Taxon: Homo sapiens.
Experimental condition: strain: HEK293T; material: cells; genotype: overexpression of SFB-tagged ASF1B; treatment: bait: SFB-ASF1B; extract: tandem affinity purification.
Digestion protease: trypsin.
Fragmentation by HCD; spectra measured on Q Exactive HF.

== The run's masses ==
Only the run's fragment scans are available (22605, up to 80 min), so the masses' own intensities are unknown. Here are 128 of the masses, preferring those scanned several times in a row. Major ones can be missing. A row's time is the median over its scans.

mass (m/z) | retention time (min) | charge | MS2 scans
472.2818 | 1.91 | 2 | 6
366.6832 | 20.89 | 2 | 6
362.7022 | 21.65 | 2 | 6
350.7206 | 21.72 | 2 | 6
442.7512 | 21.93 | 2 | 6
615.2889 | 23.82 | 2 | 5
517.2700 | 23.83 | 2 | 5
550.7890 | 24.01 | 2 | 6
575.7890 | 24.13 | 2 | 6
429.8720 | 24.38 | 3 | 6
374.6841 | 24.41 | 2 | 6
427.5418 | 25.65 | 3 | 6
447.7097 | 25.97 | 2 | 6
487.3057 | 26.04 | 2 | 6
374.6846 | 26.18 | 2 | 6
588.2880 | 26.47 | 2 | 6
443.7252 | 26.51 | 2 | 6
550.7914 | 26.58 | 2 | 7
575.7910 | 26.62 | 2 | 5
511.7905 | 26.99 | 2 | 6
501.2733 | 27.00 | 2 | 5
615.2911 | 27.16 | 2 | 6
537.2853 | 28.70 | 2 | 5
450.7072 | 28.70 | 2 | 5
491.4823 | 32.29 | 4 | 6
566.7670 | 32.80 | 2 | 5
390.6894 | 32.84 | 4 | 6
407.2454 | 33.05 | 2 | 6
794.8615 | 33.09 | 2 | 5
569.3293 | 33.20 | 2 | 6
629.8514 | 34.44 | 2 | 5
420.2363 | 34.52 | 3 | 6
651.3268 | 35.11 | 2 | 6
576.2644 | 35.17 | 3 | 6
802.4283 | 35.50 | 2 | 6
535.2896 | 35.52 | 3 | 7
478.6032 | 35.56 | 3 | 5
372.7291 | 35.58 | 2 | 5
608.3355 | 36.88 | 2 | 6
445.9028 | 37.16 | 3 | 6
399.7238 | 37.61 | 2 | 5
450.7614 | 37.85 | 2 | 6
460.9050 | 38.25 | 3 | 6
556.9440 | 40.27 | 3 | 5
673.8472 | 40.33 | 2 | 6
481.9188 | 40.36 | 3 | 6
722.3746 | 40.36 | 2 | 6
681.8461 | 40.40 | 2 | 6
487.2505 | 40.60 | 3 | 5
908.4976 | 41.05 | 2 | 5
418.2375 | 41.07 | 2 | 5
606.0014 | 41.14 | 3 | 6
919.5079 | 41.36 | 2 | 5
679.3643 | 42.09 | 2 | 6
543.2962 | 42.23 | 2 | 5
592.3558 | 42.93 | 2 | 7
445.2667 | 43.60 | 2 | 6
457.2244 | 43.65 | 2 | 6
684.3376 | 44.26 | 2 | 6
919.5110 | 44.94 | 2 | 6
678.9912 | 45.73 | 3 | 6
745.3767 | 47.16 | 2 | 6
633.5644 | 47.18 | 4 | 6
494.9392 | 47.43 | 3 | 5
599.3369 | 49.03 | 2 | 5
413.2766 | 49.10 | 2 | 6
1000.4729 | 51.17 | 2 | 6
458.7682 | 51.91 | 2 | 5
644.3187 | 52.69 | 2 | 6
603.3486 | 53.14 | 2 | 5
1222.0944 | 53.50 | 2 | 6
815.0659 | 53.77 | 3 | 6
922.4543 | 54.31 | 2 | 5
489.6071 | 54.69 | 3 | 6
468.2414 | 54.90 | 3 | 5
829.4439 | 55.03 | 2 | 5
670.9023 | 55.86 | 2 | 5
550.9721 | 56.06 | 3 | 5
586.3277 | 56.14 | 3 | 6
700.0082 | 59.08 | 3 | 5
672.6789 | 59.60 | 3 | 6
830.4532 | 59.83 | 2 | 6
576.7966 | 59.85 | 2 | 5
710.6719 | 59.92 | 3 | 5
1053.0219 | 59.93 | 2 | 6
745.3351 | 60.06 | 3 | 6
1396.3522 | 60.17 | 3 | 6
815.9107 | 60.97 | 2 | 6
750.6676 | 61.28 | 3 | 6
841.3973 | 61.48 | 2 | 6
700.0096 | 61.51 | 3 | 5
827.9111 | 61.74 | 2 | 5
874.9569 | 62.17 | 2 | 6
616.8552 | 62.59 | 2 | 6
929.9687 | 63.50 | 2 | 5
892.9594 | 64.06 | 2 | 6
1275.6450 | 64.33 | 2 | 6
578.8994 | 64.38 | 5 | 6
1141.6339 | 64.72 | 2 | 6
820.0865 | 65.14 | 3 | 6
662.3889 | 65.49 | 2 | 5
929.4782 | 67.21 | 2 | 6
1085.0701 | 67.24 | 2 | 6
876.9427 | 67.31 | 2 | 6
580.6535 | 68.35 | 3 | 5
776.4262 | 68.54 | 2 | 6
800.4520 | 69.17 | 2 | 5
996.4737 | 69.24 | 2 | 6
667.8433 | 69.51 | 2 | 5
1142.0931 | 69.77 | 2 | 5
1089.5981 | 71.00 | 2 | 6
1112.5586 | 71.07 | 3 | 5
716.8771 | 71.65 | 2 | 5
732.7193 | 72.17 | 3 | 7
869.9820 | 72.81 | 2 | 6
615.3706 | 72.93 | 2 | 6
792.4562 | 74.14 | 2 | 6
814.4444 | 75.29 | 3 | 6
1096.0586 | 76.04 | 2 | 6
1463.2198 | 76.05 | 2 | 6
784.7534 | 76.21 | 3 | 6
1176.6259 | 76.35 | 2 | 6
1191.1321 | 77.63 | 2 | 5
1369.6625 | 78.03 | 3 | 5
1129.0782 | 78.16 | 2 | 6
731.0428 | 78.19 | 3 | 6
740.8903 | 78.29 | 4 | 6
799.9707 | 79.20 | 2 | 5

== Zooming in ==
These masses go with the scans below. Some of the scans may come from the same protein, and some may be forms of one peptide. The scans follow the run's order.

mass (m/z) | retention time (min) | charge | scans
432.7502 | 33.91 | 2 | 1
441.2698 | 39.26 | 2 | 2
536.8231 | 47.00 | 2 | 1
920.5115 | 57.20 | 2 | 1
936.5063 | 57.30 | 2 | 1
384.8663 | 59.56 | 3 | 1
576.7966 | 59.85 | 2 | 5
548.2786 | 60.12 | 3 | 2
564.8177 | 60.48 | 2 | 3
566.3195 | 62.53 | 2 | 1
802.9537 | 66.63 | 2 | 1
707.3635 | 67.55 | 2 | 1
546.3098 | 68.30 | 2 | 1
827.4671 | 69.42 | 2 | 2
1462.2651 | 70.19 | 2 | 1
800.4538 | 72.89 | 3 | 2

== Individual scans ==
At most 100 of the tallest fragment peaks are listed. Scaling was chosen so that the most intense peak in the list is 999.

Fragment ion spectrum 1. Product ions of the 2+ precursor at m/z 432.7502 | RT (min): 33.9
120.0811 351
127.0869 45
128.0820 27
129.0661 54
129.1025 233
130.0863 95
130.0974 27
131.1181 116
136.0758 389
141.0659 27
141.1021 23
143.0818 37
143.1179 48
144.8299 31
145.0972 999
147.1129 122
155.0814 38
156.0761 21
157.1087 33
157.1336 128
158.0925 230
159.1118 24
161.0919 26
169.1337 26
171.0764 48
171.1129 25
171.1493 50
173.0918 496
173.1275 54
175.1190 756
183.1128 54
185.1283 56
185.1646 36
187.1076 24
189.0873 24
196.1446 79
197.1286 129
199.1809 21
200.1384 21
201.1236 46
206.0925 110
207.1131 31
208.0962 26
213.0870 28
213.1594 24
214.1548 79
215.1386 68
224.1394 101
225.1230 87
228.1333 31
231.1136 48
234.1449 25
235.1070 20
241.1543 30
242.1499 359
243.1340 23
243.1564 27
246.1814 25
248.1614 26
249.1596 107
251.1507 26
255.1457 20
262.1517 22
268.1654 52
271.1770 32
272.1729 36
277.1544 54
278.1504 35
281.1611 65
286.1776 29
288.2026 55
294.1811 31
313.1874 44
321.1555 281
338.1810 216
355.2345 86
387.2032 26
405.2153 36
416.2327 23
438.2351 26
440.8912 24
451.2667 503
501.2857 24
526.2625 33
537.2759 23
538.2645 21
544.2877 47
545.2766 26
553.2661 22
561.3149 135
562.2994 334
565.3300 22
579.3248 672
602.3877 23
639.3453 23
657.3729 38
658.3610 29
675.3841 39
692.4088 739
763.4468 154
Peak identities: 145.0972 a2, 175.1190 y1, 692.4088 y5, 579.3248 y4, 451.2667 y3, 173.0918 b2, 136.0758 Imm-Y, 242.1499 internal LQ, 562.2994 y4-NH3, 321.1555 y2-NH3, 158.0925 y1-NH3, 338.1810 y2, 763.4468 y6, 561.3149 y4-H2O, 157.1336 internal AL-CO, 249.1596 internal LY-CO, 355.2345 internal LQL, 214.1548 internal LQ-CO, 185.1283 internal AL, 277.1544 internal LY, 268.1654 b3-H2O, 313.1874 internal ALQ, 675.3841 y5-NH3, 155.0814 b2-H2O, 405.2153 internal QLY, 157.1087 y1-H2O, 286.1776 b3
Top candidate: TALQLYR (confidence 99%)
From: PAN2-PAN3 deadenylation complex catalytic subunit PAN2 (PAN2, Q504Q3)

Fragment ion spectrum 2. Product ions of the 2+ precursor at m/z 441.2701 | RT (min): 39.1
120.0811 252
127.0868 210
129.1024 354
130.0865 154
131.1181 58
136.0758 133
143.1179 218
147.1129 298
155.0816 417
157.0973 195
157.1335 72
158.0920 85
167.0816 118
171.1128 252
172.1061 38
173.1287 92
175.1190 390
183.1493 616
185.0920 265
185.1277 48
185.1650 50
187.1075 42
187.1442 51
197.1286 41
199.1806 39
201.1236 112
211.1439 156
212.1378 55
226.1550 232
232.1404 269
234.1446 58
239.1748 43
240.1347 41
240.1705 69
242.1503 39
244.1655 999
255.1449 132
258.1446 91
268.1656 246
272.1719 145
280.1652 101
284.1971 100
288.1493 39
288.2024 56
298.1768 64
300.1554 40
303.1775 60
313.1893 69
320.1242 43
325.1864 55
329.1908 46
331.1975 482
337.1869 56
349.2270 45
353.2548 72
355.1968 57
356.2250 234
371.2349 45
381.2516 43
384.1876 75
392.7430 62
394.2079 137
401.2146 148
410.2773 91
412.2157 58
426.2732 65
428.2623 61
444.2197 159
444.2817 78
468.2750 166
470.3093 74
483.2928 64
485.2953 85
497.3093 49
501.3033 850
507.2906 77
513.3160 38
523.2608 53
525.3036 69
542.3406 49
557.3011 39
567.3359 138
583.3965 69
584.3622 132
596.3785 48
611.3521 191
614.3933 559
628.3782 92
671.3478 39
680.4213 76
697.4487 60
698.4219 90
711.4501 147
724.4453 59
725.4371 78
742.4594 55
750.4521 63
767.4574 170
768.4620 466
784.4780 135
Peak identities: 175.1190 y1, 272.1719 y2, 394.2079 b4-H2O, 255.1449 y2-NH3, 258.1446 b2, 158.0920 y1-NH3, 470.3093 y4, 412.2157 b4, 355.1968 b3, 337.1869 b3-H2O, 371.2349 y3, 240.1347 b2-H2O
Top candidate: KEPGVVPR (confidence 90%)
From: Leucine-rich repeat transmembrane protein CCDC168 (CCDC168, Q8NDH2)

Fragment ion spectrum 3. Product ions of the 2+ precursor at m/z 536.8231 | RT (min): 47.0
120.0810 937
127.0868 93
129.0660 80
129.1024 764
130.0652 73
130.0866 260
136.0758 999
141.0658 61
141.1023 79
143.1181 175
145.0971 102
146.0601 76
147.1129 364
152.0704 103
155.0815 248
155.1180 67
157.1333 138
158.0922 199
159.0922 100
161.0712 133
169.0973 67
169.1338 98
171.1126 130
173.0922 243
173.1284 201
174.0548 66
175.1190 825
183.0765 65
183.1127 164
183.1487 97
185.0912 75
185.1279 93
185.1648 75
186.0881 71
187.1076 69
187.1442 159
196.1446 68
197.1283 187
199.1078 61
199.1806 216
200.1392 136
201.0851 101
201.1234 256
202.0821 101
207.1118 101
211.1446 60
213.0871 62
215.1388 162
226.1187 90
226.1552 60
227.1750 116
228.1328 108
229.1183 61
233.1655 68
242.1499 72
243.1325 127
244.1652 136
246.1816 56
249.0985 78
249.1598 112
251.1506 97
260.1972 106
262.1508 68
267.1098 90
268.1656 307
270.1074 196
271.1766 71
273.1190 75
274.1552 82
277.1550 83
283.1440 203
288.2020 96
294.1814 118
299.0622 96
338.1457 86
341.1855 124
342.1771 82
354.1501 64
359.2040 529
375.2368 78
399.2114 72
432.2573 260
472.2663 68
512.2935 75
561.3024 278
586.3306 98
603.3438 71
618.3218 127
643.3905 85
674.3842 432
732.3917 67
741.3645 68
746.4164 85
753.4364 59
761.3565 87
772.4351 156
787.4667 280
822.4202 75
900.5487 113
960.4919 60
Peak identities: 175.1190 y1, 674.3842 y6, 268.1656 b3-H2O, 787.4667 y7, 561.3024 y5, 432.2573 y4, 155.0815 b2-H2O, 173.0922 b2, 158.0922 y1-NH3, 900.5487 y8, 145.0971 a2, 288.2020 y2, 271.1766 y2-NH3
Top candidate: ATLLLESGIR (confidence 99%)
From: Ribosome quality control complex subunit NEMF (NEMF, O60524)

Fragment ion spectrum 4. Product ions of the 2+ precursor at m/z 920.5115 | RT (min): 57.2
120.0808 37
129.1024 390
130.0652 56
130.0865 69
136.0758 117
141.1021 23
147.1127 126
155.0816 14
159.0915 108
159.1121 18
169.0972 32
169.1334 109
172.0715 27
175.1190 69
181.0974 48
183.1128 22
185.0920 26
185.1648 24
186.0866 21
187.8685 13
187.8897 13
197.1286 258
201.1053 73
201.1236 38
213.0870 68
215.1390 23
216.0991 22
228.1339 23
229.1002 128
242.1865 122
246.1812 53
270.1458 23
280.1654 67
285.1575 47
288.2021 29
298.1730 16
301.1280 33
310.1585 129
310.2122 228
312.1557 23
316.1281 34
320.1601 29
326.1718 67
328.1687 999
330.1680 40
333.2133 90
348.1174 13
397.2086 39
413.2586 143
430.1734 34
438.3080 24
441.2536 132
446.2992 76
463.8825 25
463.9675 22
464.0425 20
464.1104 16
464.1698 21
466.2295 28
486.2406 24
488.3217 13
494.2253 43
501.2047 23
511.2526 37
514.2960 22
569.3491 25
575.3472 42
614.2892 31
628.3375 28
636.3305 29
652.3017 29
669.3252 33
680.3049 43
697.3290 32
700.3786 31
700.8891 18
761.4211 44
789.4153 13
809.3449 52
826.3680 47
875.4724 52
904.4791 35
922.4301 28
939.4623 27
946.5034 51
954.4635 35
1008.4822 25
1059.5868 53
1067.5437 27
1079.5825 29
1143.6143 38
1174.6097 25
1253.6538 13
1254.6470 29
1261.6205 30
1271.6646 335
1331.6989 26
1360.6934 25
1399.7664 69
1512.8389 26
Peak identities: 328.1687 b3, 129.1024 y1-H2O, 1271.6646 y11, 197.1286 internal PV, 310.2122 internal PVI, 413.2586 a4, 441.2536 b4, 310.1585 b3-H2O, 229.1002 b2, 147.1127 y1, 242.1865 internal IK, 169.1334 internal PV-CO, 159.0915 Imm-W, 333.2133 y3, 446.2992 y4, 201.1053 a2, 1399.7664 y12, 130.0865 y1-NH3, 213.0870 internal PD, 326.1718 internal PDI, 246.1812 y2, 1059.5868 y9, 875.4724 y7, 946.5034 y8, 761.4211 y6, 575.3472 y5, 330.1680 internal ELS, 397.2086 internal PDIA, 201.1236 internal LS, 511.2526 internal PDIAN, 430.1734 internal NWE, 316.1281 internal WE, 301.1280 internal NW, 697.3290 internal PDIANW, 700.3786 y12²⁺, 636.3305 y11²⁺, 1254.6470 y11-NH3, 1079.5825 b10, 1512.8389 y13, 185.0920 internal PD-CO, 569.3491 b5, 1174.6097 y10, 438.3080 internal PVIK, 312.1557 internal ELS-H2O, 183.1128 internal LS-H2O, 186.0866 internal AN, 789.4153 b14-NH3²⁺, 1253.6538 y11-H2O
Top candidate: MPVIKPDIANWELSVK (confidence 99%)
From: Propionyl-CoA carboxylase alpha chain, mitochondrial (PCCA, P05165)

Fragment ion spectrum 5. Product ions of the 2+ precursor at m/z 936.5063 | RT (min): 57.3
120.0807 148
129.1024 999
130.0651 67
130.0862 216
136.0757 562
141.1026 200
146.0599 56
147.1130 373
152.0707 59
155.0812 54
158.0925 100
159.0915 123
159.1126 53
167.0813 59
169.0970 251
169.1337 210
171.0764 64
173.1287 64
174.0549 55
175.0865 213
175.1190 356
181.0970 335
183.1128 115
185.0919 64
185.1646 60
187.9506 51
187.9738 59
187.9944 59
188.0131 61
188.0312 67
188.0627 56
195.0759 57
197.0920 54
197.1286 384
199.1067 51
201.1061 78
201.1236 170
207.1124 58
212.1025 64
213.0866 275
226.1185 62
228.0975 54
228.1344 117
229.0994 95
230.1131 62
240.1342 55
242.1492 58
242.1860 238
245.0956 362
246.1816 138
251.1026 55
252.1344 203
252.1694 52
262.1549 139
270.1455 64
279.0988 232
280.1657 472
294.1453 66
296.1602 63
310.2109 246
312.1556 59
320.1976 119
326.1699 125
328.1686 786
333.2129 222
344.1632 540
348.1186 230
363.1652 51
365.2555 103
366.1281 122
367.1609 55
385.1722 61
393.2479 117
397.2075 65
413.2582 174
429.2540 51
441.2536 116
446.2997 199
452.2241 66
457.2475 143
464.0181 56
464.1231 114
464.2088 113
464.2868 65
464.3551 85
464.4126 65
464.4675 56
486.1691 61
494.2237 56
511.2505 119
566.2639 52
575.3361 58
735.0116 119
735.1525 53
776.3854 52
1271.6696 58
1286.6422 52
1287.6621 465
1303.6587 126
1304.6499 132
Compared with scan 4, the neutral mass is about 31.99 Da heavier. Shared peaks include that scan's b2, b3, b4, y1, y2, y3, y4 and y5. Moved by the same mass: scan 4's y11 to 1303.6587.
Peak identities: 129.1024 y1-H2O, 328.1686 b3, 147.1130 y1, 333.2129 y3, 130.0862 y1-NH3, 446.2997 y4, 413.2582 a4, 246.1816 y2, 1303.6587 y11, 159.0915 Imm-W, 441.2536 b4, 229.0994 b2, 201.1061 a2, 575.3361 y5, 776.3854 y6-NH3, 1286.6422 y11-NH3
Top candidate: MPVIKPDIANW(diox)ELSVK (confidence 85%)
From: Propionyl-CoA carboxylase alpha chain, mitochondrial (PCCA, P05165)

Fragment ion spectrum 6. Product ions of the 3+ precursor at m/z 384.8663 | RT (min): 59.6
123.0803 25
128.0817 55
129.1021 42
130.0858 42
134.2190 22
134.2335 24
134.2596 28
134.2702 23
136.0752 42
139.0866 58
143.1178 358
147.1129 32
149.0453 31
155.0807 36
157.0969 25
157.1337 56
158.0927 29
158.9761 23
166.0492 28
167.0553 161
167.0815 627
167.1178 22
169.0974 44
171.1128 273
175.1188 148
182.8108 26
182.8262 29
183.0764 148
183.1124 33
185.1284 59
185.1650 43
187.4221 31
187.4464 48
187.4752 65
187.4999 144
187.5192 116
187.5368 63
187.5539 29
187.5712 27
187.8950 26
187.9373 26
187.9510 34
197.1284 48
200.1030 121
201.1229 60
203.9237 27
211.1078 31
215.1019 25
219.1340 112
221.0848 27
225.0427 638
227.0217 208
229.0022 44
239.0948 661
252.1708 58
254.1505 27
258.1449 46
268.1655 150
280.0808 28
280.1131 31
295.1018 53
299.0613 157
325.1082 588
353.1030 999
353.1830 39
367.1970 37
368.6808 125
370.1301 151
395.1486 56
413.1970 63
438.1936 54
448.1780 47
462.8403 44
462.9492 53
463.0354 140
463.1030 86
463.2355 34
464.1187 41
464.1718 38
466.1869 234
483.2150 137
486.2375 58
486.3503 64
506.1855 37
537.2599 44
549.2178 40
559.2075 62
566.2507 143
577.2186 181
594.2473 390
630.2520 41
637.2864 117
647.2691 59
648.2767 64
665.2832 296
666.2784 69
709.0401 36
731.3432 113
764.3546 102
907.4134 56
Peak identities: 353.1030 b3, 325.1082 a3, 594.2473 b5, 665.2832 b6, 466.1869 b4, 577.2186 b5-NH3, 183.0764 b2-NH3, 566.2507 a5, 200.1030 b2, 637.2864 a6, 219.1340 y2, 764.3546 b7, 201.1229 y2-H2O, 647.2691 b6-H2O, 395.1486 internal QE(al)L, 438.1936 a4, 448.1780 b4-H2O, 258.1449 y3-H2O
Top candidate: AQELQAVLGLS with an aluminium ion in place of three protons (+23.958 Da); the site is not settled (confidence 90%)
From: Importin-4 (IPO4, Q8TEX9)

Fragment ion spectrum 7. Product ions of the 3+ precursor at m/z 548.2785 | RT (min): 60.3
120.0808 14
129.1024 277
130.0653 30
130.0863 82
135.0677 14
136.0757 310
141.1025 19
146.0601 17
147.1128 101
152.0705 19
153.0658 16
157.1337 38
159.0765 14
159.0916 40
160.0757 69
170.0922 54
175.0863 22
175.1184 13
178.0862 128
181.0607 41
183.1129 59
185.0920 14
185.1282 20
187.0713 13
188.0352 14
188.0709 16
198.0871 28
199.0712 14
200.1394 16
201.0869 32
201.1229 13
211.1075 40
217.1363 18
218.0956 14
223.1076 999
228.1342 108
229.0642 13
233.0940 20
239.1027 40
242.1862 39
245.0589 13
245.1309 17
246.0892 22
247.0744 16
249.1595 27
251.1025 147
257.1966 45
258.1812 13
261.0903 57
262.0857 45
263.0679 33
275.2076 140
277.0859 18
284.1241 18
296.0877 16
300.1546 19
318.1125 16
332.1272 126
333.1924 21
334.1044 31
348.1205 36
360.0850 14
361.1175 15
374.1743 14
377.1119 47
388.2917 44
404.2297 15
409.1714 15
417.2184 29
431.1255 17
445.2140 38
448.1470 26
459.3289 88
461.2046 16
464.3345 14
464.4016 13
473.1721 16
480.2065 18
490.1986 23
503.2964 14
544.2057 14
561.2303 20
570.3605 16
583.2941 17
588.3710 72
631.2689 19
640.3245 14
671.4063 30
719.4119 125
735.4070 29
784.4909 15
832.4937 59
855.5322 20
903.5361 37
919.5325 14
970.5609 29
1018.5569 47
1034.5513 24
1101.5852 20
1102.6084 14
Peak identities: 223.1076 a2, 136.0757 Imm-Y, 129.1024 y1-H2O, 251.1025 b2, 275.2076 y2, 332.1272 internal MEA, 719.4119 y6, 228.1342 internal LN, 147.1128 y1, 459.3289 y4, 130.0863 y1-NH3, 588.3710 y5, 832.4937 y7, 261.0903 internal ME, 377.1119 internal NM(ox)D, 1018.5569 y9, 257.1966 y2-H2O, 262.0857 internal NM(ox), 388.2917 y3, 242.1862 internal IK, 445.2140 internal AIME, 157.1337 internal AI-CO, 903.5361 y8, 263.0679 internal M(ox)D, 201.0869 internal EA, 334.1044 internal M(ox)DA, 448.1470 internal NM(ox)DA, 490.1986 internal LNM(ox)D, 185.1282 internal AI, 233.0940 b2-H2O, 300.1546 internal DAI, 217.1363 internal IM-CO, 245.1309 internal IM, 461.2046 b4-NH3, 570.3605 y5-H2O, 200.1394 internal LN-CO, 159.0765 internal DA-CO, 640.3245 y11²⁺, 374.1743 internal IME, 258.1812 y2-NH3, 187.0713 internal DA
Top candidate: SYLNM(ox)DAIMEAIKK (confidence 99%)
From: Propionyl-CoA carboxylase alpha chain, mitochondrial (PCCA, P05165)

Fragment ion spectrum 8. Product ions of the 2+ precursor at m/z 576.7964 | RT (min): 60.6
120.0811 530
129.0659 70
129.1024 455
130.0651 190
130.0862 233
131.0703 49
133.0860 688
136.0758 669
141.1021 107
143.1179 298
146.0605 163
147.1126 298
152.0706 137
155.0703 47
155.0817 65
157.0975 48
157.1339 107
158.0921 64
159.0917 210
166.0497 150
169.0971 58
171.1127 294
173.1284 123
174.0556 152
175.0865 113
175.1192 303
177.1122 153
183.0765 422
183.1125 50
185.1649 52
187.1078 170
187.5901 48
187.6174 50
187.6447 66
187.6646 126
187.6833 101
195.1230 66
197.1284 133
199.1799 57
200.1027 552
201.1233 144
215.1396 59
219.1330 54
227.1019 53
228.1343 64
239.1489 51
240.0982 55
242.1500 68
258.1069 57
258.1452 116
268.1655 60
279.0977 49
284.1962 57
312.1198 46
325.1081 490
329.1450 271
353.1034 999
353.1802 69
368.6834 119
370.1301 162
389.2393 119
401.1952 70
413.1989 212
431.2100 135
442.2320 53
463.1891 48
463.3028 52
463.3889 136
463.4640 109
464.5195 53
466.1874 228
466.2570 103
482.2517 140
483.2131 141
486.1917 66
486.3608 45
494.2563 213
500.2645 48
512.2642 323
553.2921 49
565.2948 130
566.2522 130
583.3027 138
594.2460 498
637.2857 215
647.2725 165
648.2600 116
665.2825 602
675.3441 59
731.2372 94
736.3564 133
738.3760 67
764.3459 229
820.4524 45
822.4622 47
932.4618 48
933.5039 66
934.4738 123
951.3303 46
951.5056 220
Same neutral mass as scan 6, at another charge. Recurring here: scan 6's b2, b3, b4, b5, b6, b7 and y2.
Peak identities: 353.1034 b3, 665.2825 b6, 200.1027 b2, 594.2460 b5, 325.1081 a3, 183.0765 b2-NH3, 764.3459 b7, 466.1874 b4, 637.2857 a6, 647.2725 b6-H2O, 201.1233 y2-H2O, 736.3564 a7, 566.2522 a5, 389.2393 y4, 258.1452 y3-H2O, 648.2600 b6-NH3, 284.1962 internal AVL, 219.1330 y2
Top candidate: AQELQAVLGLS with an aluminium ion in place of three protons (+23.958 Da); the site is not settled (confidence 90%)
From: Importin-4 (IPO4, Q8TEX9)

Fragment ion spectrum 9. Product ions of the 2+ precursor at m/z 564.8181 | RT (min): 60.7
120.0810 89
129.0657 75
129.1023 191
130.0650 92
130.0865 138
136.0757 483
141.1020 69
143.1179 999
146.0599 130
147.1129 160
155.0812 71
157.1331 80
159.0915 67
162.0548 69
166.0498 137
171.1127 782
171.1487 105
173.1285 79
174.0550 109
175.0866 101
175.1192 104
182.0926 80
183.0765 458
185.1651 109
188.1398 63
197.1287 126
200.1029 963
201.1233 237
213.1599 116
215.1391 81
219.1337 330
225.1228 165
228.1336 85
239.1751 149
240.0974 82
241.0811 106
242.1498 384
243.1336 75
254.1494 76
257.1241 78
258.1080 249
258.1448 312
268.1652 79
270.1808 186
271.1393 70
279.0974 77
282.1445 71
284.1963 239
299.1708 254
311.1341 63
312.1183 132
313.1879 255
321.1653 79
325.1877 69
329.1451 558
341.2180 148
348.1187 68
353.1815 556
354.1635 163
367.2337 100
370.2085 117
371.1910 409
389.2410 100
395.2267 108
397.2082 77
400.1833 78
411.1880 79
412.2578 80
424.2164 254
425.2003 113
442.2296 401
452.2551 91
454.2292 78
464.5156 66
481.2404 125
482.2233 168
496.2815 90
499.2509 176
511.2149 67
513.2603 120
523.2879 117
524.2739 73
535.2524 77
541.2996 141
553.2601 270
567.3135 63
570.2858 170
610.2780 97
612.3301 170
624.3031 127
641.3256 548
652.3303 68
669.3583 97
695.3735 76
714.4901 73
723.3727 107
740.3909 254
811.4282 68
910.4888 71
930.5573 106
Compared with scan 6, the neutral mass is about 23.96 Da lighter. Shared peaks include that scan's b2 and y2. Moved by the same mass: that scan's b3 to 329.1451, b4 to 442.2296, b5 to 570.2858, b6 to 641.3256, b7 to 740.3909.
Peak identities: 200.1029 b2, 329.1451 b3, 353.1815 internal QEL-H2O, 641.3256 b6, 183.0765 b2-NH3, 371.1910 internal QEL, 442.2296 b4, 219.1337 y2, 258.1448 y3-H2O, 553.2601 b5-NH3, 313.1879 internal LQA, 299.1708 internal QAV, 424.2164 b4-H2O, 740.3909 b7, 284.1963 internal AVL, 201.1233 y2-H2O, 270.1808 internal VLG, 499.2509 internal QELQ, 570.2858 b5, 341.2180 internal AVLG, 312.1183 b3-NH3, 624.3031 b6-NH3, 425.2003 b4-NH3, 723.3727 b7-NH3, 389.2410 y4, 182.0926 b2-H2O, 412.2578 internal LQAV, 311.1341 b3-H2O
Top candidate: AQELQAVLGLS (confidence 99%)
From: Importin-4 (IPO4, Q8TEX9)

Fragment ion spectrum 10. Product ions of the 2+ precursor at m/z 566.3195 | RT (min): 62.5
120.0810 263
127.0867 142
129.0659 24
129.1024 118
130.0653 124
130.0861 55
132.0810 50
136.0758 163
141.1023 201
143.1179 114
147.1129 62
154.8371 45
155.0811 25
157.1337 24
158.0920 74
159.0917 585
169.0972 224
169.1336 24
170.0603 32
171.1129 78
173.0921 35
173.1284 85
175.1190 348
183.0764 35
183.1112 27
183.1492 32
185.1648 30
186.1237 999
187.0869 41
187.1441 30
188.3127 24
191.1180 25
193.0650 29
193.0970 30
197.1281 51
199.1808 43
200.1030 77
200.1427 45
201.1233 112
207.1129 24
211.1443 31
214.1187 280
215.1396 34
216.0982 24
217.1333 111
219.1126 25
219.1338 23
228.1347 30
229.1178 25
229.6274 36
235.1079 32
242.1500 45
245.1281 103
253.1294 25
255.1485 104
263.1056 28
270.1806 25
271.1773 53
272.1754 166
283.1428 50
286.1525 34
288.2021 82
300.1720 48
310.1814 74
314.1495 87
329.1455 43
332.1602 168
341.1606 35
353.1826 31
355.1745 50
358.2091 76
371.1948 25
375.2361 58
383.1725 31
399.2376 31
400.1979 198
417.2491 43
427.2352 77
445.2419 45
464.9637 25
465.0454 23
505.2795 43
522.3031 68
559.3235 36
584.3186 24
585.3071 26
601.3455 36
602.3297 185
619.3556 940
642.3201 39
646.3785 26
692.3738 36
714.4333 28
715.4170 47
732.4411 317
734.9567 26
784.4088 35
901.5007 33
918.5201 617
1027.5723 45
Peak identities: 186.1237 a2, 619.3556 y5, 918.5201 y7, 159.0917 Imm-W, 175.1190 y1, 732.4411 y6, 214.1187 b2, 120.0810 Imm-F, 400.1979 b3, 602.3297 y5-NH3, 332.1602 internal PFS, 272.1754 internal WL-CO, 201.1233 internal SI, 217.1333 internal PF-CO, 245.1281 internal PF, 314.1495 internal PFS-H2O, 173.1284 internal SI-CO, 288.2021 y2, 358.2091 y3-NH3, 158.0920 y1-NH3, 310.1814 y5²⁺, 522.3031 y4, 375.2361 y3, 271.1773 y2-NH3, 300.1720 internal WL, 715.4170 y6-NH3, 445.2419 internal LPFS, 505.2795 y4-NH3, 601.3455 y5-H2O, 286.1525 internal VW, 901.5007 y7-NH3, 183.1492 internal LP-CO, 235.1079 internal FS, 211.1443 internal LP, 399.2376 internal VWL, 383.1725 b3-NH3, 714.4333 y6-H2O, 183.1112 internal SI-H2O, 207.1129 internal FS-CO
Top candidate: NVWLPFSIR (confidence 99%)
From: PAN2-PAN3 deadenylation complex catalytic subunit PAN2 (PAN2, Q504Q3)

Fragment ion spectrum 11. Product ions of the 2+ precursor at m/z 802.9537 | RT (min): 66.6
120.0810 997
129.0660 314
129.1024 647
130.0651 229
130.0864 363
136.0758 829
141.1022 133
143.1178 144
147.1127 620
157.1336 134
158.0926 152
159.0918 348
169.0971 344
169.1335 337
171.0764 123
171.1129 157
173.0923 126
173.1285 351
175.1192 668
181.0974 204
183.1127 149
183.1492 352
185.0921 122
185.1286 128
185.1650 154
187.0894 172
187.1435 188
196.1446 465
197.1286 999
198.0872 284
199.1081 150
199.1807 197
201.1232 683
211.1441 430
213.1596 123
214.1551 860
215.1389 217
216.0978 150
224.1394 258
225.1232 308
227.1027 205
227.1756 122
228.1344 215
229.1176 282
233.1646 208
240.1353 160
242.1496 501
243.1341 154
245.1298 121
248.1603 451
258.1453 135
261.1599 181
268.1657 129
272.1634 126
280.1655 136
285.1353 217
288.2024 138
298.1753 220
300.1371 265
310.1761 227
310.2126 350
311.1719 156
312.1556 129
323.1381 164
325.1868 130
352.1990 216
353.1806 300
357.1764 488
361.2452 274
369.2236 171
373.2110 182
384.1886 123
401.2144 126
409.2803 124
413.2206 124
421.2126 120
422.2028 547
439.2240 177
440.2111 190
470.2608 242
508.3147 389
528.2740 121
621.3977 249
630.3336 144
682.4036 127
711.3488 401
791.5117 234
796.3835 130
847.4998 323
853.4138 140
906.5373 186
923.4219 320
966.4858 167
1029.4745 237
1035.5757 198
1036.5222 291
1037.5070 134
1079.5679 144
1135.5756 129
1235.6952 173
Peak identities: 120.0810 Imm-F, 214.1551 a2, 129.1024 y1-H2O, 147.1127 y1, 242.1496 b2, 248.1603 y2, 508.3147 y4, 130.0864 y1-NH3, 225.1232 b2-NH3, 353.1806 b3-NH3, 361.2452 y3, 224.1394 b2-H2O, 621.3977 y5, 791.5117 y7, 352.1990 b3-H2O, 1035.5757 y9, 440.2111 b4-NH3, 906.5373 y8, 439.2240 b4-H2O, 1235.6952 y11, 966.4858 b9-H2O, 1079.5679 b10-H2O, 853.4138 b8-H2O, 796.3835 b7-H2O
Top candidate: QIQSLEN(deam)GILFLTK (confidence 98%)
From: PAN2-PAN3 deadenylation complex catalytic subunit PAN2 (PAN2, Q504Q3)

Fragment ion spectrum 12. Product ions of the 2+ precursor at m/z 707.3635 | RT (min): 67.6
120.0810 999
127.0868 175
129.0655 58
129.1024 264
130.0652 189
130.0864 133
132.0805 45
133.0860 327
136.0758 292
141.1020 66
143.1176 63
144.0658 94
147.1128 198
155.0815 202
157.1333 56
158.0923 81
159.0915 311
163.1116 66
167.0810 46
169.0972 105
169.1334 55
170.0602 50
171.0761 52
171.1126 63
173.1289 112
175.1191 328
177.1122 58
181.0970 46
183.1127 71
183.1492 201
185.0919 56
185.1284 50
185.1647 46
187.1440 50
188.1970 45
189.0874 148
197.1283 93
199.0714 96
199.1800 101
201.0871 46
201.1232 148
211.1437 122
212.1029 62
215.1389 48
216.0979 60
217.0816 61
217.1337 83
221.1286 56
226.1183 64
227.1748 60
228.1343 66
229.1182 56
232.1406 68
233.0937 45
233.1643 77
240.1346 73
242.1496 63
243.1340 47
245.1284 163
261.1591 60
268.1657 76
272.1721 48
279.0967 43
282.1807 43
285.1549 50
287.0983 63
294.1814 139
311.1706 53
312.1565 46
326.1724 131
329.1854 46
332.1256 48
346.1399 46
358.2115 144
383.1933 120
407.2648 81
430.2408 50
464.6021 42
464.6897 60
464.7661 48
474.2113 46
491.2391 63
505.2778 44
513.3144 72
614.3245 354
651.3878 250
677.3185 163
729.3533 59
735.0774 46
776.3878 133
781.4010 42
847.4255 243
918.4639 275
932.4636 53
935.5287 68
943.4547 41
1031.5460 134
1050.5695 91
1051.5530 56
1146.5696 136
Peak identities: 175.1191 y1, 159.0915 Imm-W, 918.4639 y8, 847.4255 y7, 155.0815 b2, 127.0868 a2, 677.3185 y5, 1146.5696 y10, 1031.5460 y9, 776.3878 y6, 326.1724 internal PLD, 383.1933 b4, 158.0923 y1-NH3, 268.1657 b3, 232.1406 y2, 491.2391 y4, 242.1496 internal AAV, 474.2113 y4-NH3
Top candidate: GPLDLAAVWMQGR (confidence 90%)
From: RecQ-mediated genome instability protein 2 (RMI2, Q96E14)

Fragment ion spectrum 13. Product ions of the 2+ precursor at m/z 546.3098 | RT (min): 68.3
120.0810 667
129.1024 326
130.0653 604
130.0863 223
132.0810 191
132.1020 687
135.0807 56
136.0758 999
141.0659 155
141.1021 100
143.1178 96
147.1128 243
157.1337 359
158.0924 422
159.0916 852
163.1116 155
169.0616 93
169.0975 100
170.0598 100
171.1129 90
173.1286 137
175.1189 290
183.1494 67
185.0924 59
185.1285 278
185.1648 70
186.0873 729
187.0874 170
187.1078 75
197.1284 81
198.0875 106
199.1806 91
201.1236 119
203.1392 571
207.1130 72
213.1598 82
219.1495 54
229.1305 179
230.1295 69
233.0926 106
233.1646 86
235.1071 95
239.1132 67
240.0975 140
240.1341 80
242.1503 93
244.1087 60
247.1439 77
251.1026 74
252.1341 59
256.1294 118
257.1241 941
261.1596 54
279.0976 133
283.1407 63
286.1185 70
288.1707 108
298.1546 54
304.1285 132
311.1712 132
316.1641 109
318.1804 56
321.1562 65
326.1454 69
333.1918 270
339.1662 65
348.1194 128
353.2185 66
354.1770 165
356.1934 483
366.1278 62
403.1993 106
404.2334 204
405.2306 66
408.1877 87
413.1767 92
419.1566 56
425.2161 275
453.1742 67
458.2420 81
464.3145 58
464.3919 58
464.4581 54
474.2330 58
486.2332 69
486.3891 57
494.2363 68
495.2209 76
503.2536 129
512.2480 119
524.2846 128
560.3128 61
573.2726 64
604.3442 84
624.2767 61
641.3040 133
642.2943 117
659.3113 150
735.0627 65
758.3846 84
Peak identities: 257.1241 b3, 186.0873 b2, 132.1020 y1, 120.0810 Imm-F, 203.1392 y2, 356.1934 b4, 158.0924 a2, 185.1285 y2-H2O, 229.1305 a3, 659.3113 b7-H2O, 240.0975 b3-NH3, 242.1503 internal AAV, 169.0616 b2-NH3, 758.3846 b8-H2O, 486.2332 b5-NH3, 239.1132 b3-H2O, 339.1662 b4-NH3, 573.2726 b6-NH3, 318.1804 internal AVF
Top candidate: NAAVFSSVLAL (confidence 99%)
From: PAN2-PAN3 deadenylation complex catalytic subunit PAN2 (PAN2, Q504Q3)

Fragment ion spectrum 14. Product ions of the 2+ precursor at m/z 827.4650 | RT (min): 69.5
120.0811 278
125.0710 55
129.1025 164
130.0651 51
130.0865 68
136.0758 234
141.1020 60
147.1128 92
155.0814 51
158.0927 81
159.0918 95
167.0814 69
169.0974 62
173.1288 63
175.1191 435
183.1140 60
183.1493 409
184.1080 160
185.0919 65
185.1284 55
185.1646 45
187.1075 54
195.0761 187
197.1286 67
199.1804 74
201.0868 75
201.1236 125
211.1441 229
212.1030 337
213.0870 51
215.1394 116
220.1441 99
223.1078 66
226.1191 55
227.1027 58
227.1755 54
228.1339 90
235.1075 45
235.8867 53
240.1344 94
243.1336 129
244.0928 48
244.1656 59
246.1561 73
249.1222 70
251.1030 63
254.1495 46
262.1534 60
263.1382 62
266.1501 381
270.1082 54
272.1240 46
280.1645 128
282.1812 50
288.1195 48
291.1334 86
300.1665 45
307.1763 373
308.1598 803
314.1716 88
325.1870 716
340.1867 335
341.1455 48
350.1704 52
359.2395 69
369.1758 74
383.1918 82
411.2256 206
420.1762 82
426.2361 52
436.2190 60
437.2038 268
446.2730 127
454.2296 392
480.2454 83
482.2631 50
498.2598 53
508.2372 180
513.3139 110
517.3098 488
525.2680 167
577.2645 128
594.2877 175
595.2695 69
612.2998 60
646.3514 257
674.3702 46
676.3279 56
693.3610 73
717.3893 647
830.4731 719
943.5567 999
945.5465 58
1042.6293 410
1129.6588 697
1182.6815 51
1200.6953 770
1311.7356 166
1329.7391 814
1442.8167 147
Peak identities: 943.5567 y9, 1329.7391 y13, 308.1598 b3-NH3, 1200.6953 y12, 830.4731 y8, 325.1870 b3, 1129.6588 y11, 717.3893 y7, 517.3098 y5, 175.1191 y1, 1042.6293 y10, 183.1493 internal PI-CO, 454.2296 b4, 307.1763 b3-H2O, 212.1030 b2, 340.1867 internal PIE, 437.2038 b4-NH3, 646.3514 y6, 211.1441 internal PI, 411.2256 internal PIEA, 195.0761 b2-NH3, 508.2372 b5-NH3, 594.2877 b6-H2O, 525.2680 b5, 1311.7356 y13-H2O, 184.1080 a2, 1442.8167 y14, 243.1336 internal IE, 446.2730 y4, 201.1236 internal SL, 215.1394 internal IE-CO, 314.1716 internal IEA, 158.0927 y1-NH3, 201.0868 internal EA, 199.1804 internal LL-CO, 246.1561 y2, 693.3610 b7-H2O, 359.2395 y3, 595.2695 b6-NH3, 173.1288 internal SL-CO, 169.0974 internal SV-H2O, 612.2998 b6, 183.1140 internal SL-H2O, 436.2190 b4-H2O, 185.1284 internal LA, 270.1082 internal EAS-H2O, 187.1075 internal SV, 227.1755 internal LL, 498.2598 internal PIEAS, 426.2361 a4, 1182.6815 y12-H2O, 288.1195 internal EAS, 272.1240 internal AEA
Top candidate: NPIEASVLLAEASLAR (confidence 99%)
From: PAN2-PAN3 deadenylation complex catalytic subunit PAN2 (PAN2, Q504Q3)

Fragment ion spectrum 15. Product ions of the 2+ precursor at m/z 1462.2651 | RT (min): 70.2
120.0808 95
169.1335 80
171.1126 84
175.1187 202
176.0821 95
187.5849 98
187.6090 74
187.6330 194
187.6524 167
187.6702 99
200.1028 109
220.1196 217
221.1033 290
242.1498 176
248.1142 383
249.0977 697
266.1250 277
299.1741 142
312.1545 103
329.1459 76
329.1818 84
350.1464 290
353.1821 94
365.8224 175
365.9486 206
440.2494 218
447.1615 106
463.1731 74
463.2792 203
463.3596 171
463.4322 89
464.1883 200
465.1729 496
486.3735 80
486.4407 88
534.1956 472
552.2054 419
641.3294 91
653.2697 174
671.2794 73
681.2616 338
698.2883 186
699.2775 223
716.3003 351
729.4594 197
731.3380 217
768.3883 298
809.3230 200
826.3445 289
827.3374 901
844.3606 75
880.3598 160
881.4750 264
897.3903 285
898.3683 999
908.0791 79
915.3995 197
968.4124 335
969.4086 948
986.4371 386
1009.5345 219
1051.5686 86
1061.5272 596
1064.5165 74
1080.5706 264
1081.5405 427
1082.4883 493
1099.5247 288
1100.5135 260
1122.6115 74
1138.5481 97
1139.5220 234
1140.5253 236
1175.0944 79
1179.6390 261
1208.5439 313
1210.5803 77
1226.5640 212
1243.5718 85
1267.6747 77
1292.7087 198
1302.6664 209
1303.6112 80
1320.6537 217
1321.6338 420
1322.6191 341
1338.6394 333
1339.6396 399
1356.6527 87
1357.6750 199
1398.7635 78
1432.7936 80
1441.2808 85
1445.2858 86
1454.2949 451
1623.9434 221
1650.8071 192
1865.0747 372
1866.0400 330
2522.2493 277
Peak identities: 898.3683 b8-NH3, 969.4086 b9-NH3, 827.3374 b7-NH3, 249.0977 b2-NH3, 465.1729 b4-NH3, 1082.4883 b10-NH3, 552.2054 b5-NH3, 1339.6396 b13-NH3, 986.4371 b9, 248.1142 b2-H2O, 716.3003 b6, 968.4124 b9-H2O, 1338.6394 b13-H2O, 768.3883 b15-NH3²⁺, 350.1464 b3-NH3, 826.3445 b7-H2O, 1099.5247 b10, 897.3903 b8-H2O, 266.1250 b2, 1140.5253 b11-NH3+i, 1139.5220 b11-NH3, 699.2775 b6-NH3, 440.2494 internal PVDK, 464.1883 b4-H2O, 915.3995 b8, 698.2883 b6-H2O, 242.1498 internal LQ, 299.1741 internal QAV, 200.1028 internal QA, 312.1545 internal PVD, 120.0808 Imm-F, 1356.6527 b13, 1243.5718 b12, 171.1126 internal LG, 329.1818 internal ALGS, 329.1459 internal AQE, 844.3606 b7
Top candidate: QHTDSFQAALGSLPVDKAQELQAVLGLS (confidence 90%)
From: Importin-4 (IPO4, Q8TEX9)

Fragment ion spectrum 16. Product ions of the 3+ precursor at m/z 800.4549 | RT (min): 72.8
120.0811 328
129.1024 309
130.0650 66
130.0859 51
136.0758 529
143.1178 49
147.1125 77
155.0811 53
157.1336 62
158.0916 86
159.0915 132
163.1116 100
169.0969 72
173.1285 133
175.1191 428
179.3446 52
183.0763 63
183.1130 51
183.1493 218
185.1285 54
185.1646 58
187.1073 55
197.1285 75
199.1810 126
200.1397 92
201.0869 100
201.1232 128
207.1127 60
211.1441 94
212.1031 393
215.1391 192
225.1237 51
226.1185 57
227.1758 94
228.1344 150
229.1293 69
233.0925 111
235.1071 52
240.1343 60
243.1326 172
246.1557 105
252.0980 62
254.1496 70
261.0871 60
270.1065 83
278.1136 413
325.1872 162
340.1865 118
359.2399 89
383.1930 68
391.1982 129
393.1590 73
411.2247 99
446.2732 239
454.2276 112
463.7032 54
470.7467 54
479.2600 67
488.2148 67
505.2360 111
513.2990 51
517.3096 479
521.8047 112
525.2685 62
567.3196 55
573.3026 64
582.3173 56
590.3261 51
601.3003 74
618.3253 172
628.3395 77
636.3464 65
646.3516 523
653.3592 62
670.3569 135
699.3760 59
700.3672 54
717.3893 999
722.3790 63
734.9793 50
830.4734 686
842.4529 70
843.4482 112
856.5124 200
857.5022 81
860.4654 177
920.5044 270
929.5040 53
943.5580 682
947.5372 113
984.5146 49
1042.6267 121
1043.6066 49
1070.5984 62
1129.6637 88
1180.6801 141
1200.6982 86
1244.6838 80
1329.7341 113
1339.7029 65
Relative to scan 14, this peptide measures about 745.43 Da heavier. Recurring here: that scan's y6, y7, y8, y9, y10, y11, y12 and y13. Shifted by that mass: that scan's b3 to 1070.5984 (b9 here).
Peak identities: 717.3893 y7, 830.4734 y8, 943.5580 y9, 136.0758 Imm-Y, 646.3516 y6, 517.3096 y5, 175.1191 y1, 278.1136 b2, 212.1031 internal NP, 446.2732 y4, 183.1493 internal PI-CO, 215.1391 internal IE-CO, 860.4654 b7, 618.3253 b5, 243.1326 internal IE, 325.1872 internal NPI, 228.1344 internal NL, 670.3569 b12-H2O²⁺, 173.1285 internal SL-CO, 391.1982 b3, 201.1232 internal SL, 199.1810 internal LL-CO, 1042.6267 y10, 340.1865 internal PIE, 1329.7341 y13, 454.2276 internal NPIE, 505.2360 b4, 246.1557 y2, 201.0869 internal EA, 411.2247 internal PIEA, 211.1441 internal PI, 227.1758 internal LL, 200.1397 internal NL-CO, 359.2399 y3, 1129.6637 y11, 158.0916 y1-NH3, 1200.6982 y12, 628.3395 y6-H2O, 601.3003 b5-NH3, 169.0969 internal SV-H2O, 842.4529 b7-H2O, 229.1293 y2-NH3, 488.2148 b4-NH3, 479.2600 b8²⁺, 1339.7029 b12-H2O, 183.0763 internal EA-H2O, 157.1336 internal LA-CO, 1070.5984 b9, 261.0871 b2-NH3, 699.3760 y7-H2O, 187.1073 internal SV, 185.1285 internal LA, 470.7467 b8-NH3²⁺, 700.3672 y7-NH3, 513.2990 y10-NH3²⁺, 590.3261 a5, 225.1237 internal IE-H2O, 183.1130 internal SL-H2O
Top candidate: YNLNIKNPIEASVLLAEASLAR (confidence 99%)
From: PAN2-PAN3 deadenylation complex catalytic subunit PAN2 (PAN2, Q504Q3)

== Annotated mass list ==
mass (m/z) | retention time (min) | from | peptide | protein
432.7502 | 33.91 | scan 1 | TALQLYR | PAN2
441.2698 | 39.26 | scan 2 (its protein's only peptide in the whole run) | KEPGVVPR | CCDC168 (rests on one peptide)
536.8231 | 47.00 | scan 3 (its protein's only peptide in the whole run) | ATLLLESGIR | NEMF (rests on one peptide)
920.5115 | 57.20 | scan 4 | MPVIKPDIANWELSVK | PCCA
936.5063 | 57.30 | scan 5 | MPVIKPDIANW(diox)ELSVK | PCCA
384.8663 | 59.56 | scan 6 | AQELQAVLGLS, carrying an aluminium ion in place of three protons (+23.958 Da) at an undetermined site | IPO4
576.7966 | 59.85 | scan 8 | AQELQAVLGLS + an aluminium ion in place of three protons (+23.958 Da) (site open) | IPO4
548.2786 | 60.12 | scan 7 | SYLNM(ox)DAIMEAIKK | PCCA
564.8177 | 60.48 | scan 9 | AQELQAVLGLS | IPO4
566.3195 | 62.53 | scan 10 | NVWLPFSIR | PAN2
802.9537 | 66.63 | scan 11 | QIQSLEN(deam)GILFLTK | PAN2
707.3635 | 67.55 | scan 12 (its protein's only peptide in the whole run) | GPLDLAAVWMQGR | RMI2 (rests on one peptide)
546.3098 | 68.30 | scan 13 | NAAVFSSVLAL | PAN2
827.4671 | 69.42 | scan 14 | NPIEASVLLAEASLAR | PAN2
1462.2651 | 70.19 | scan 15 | QHTDSFQAALGSLPVDKAQELQAVLGLS | IPO4
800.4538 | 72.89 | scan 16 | YNLNIKNPIEASVLLAEASLAR | PAN2

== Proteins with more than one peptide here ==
- Scans 1, 10, 11, 13, 14 and 16: 6 peptides of PAN2-PAN3 deadenylation complex catalytic subunit PAN2 (PAN2, Q504Q3). These scans cover residues 121-134, 806-814, 930-951, 1142-1148 and 1192-1202 of its 1202 residues.
- Scans 4, 5 and 7: 2 peptides of Propionyl-CoA carboxylase alpha chain, mitochondrial (PCCA, P05165). These scans cover residues 120-133 and 549-564 of its 728 residues.
- Scans 6, 8, 9 and 15: 2 peptides of Importin-4 (IPO4, Q8TEX9). These scans cover residues 1054-1081 of its 1081 residues.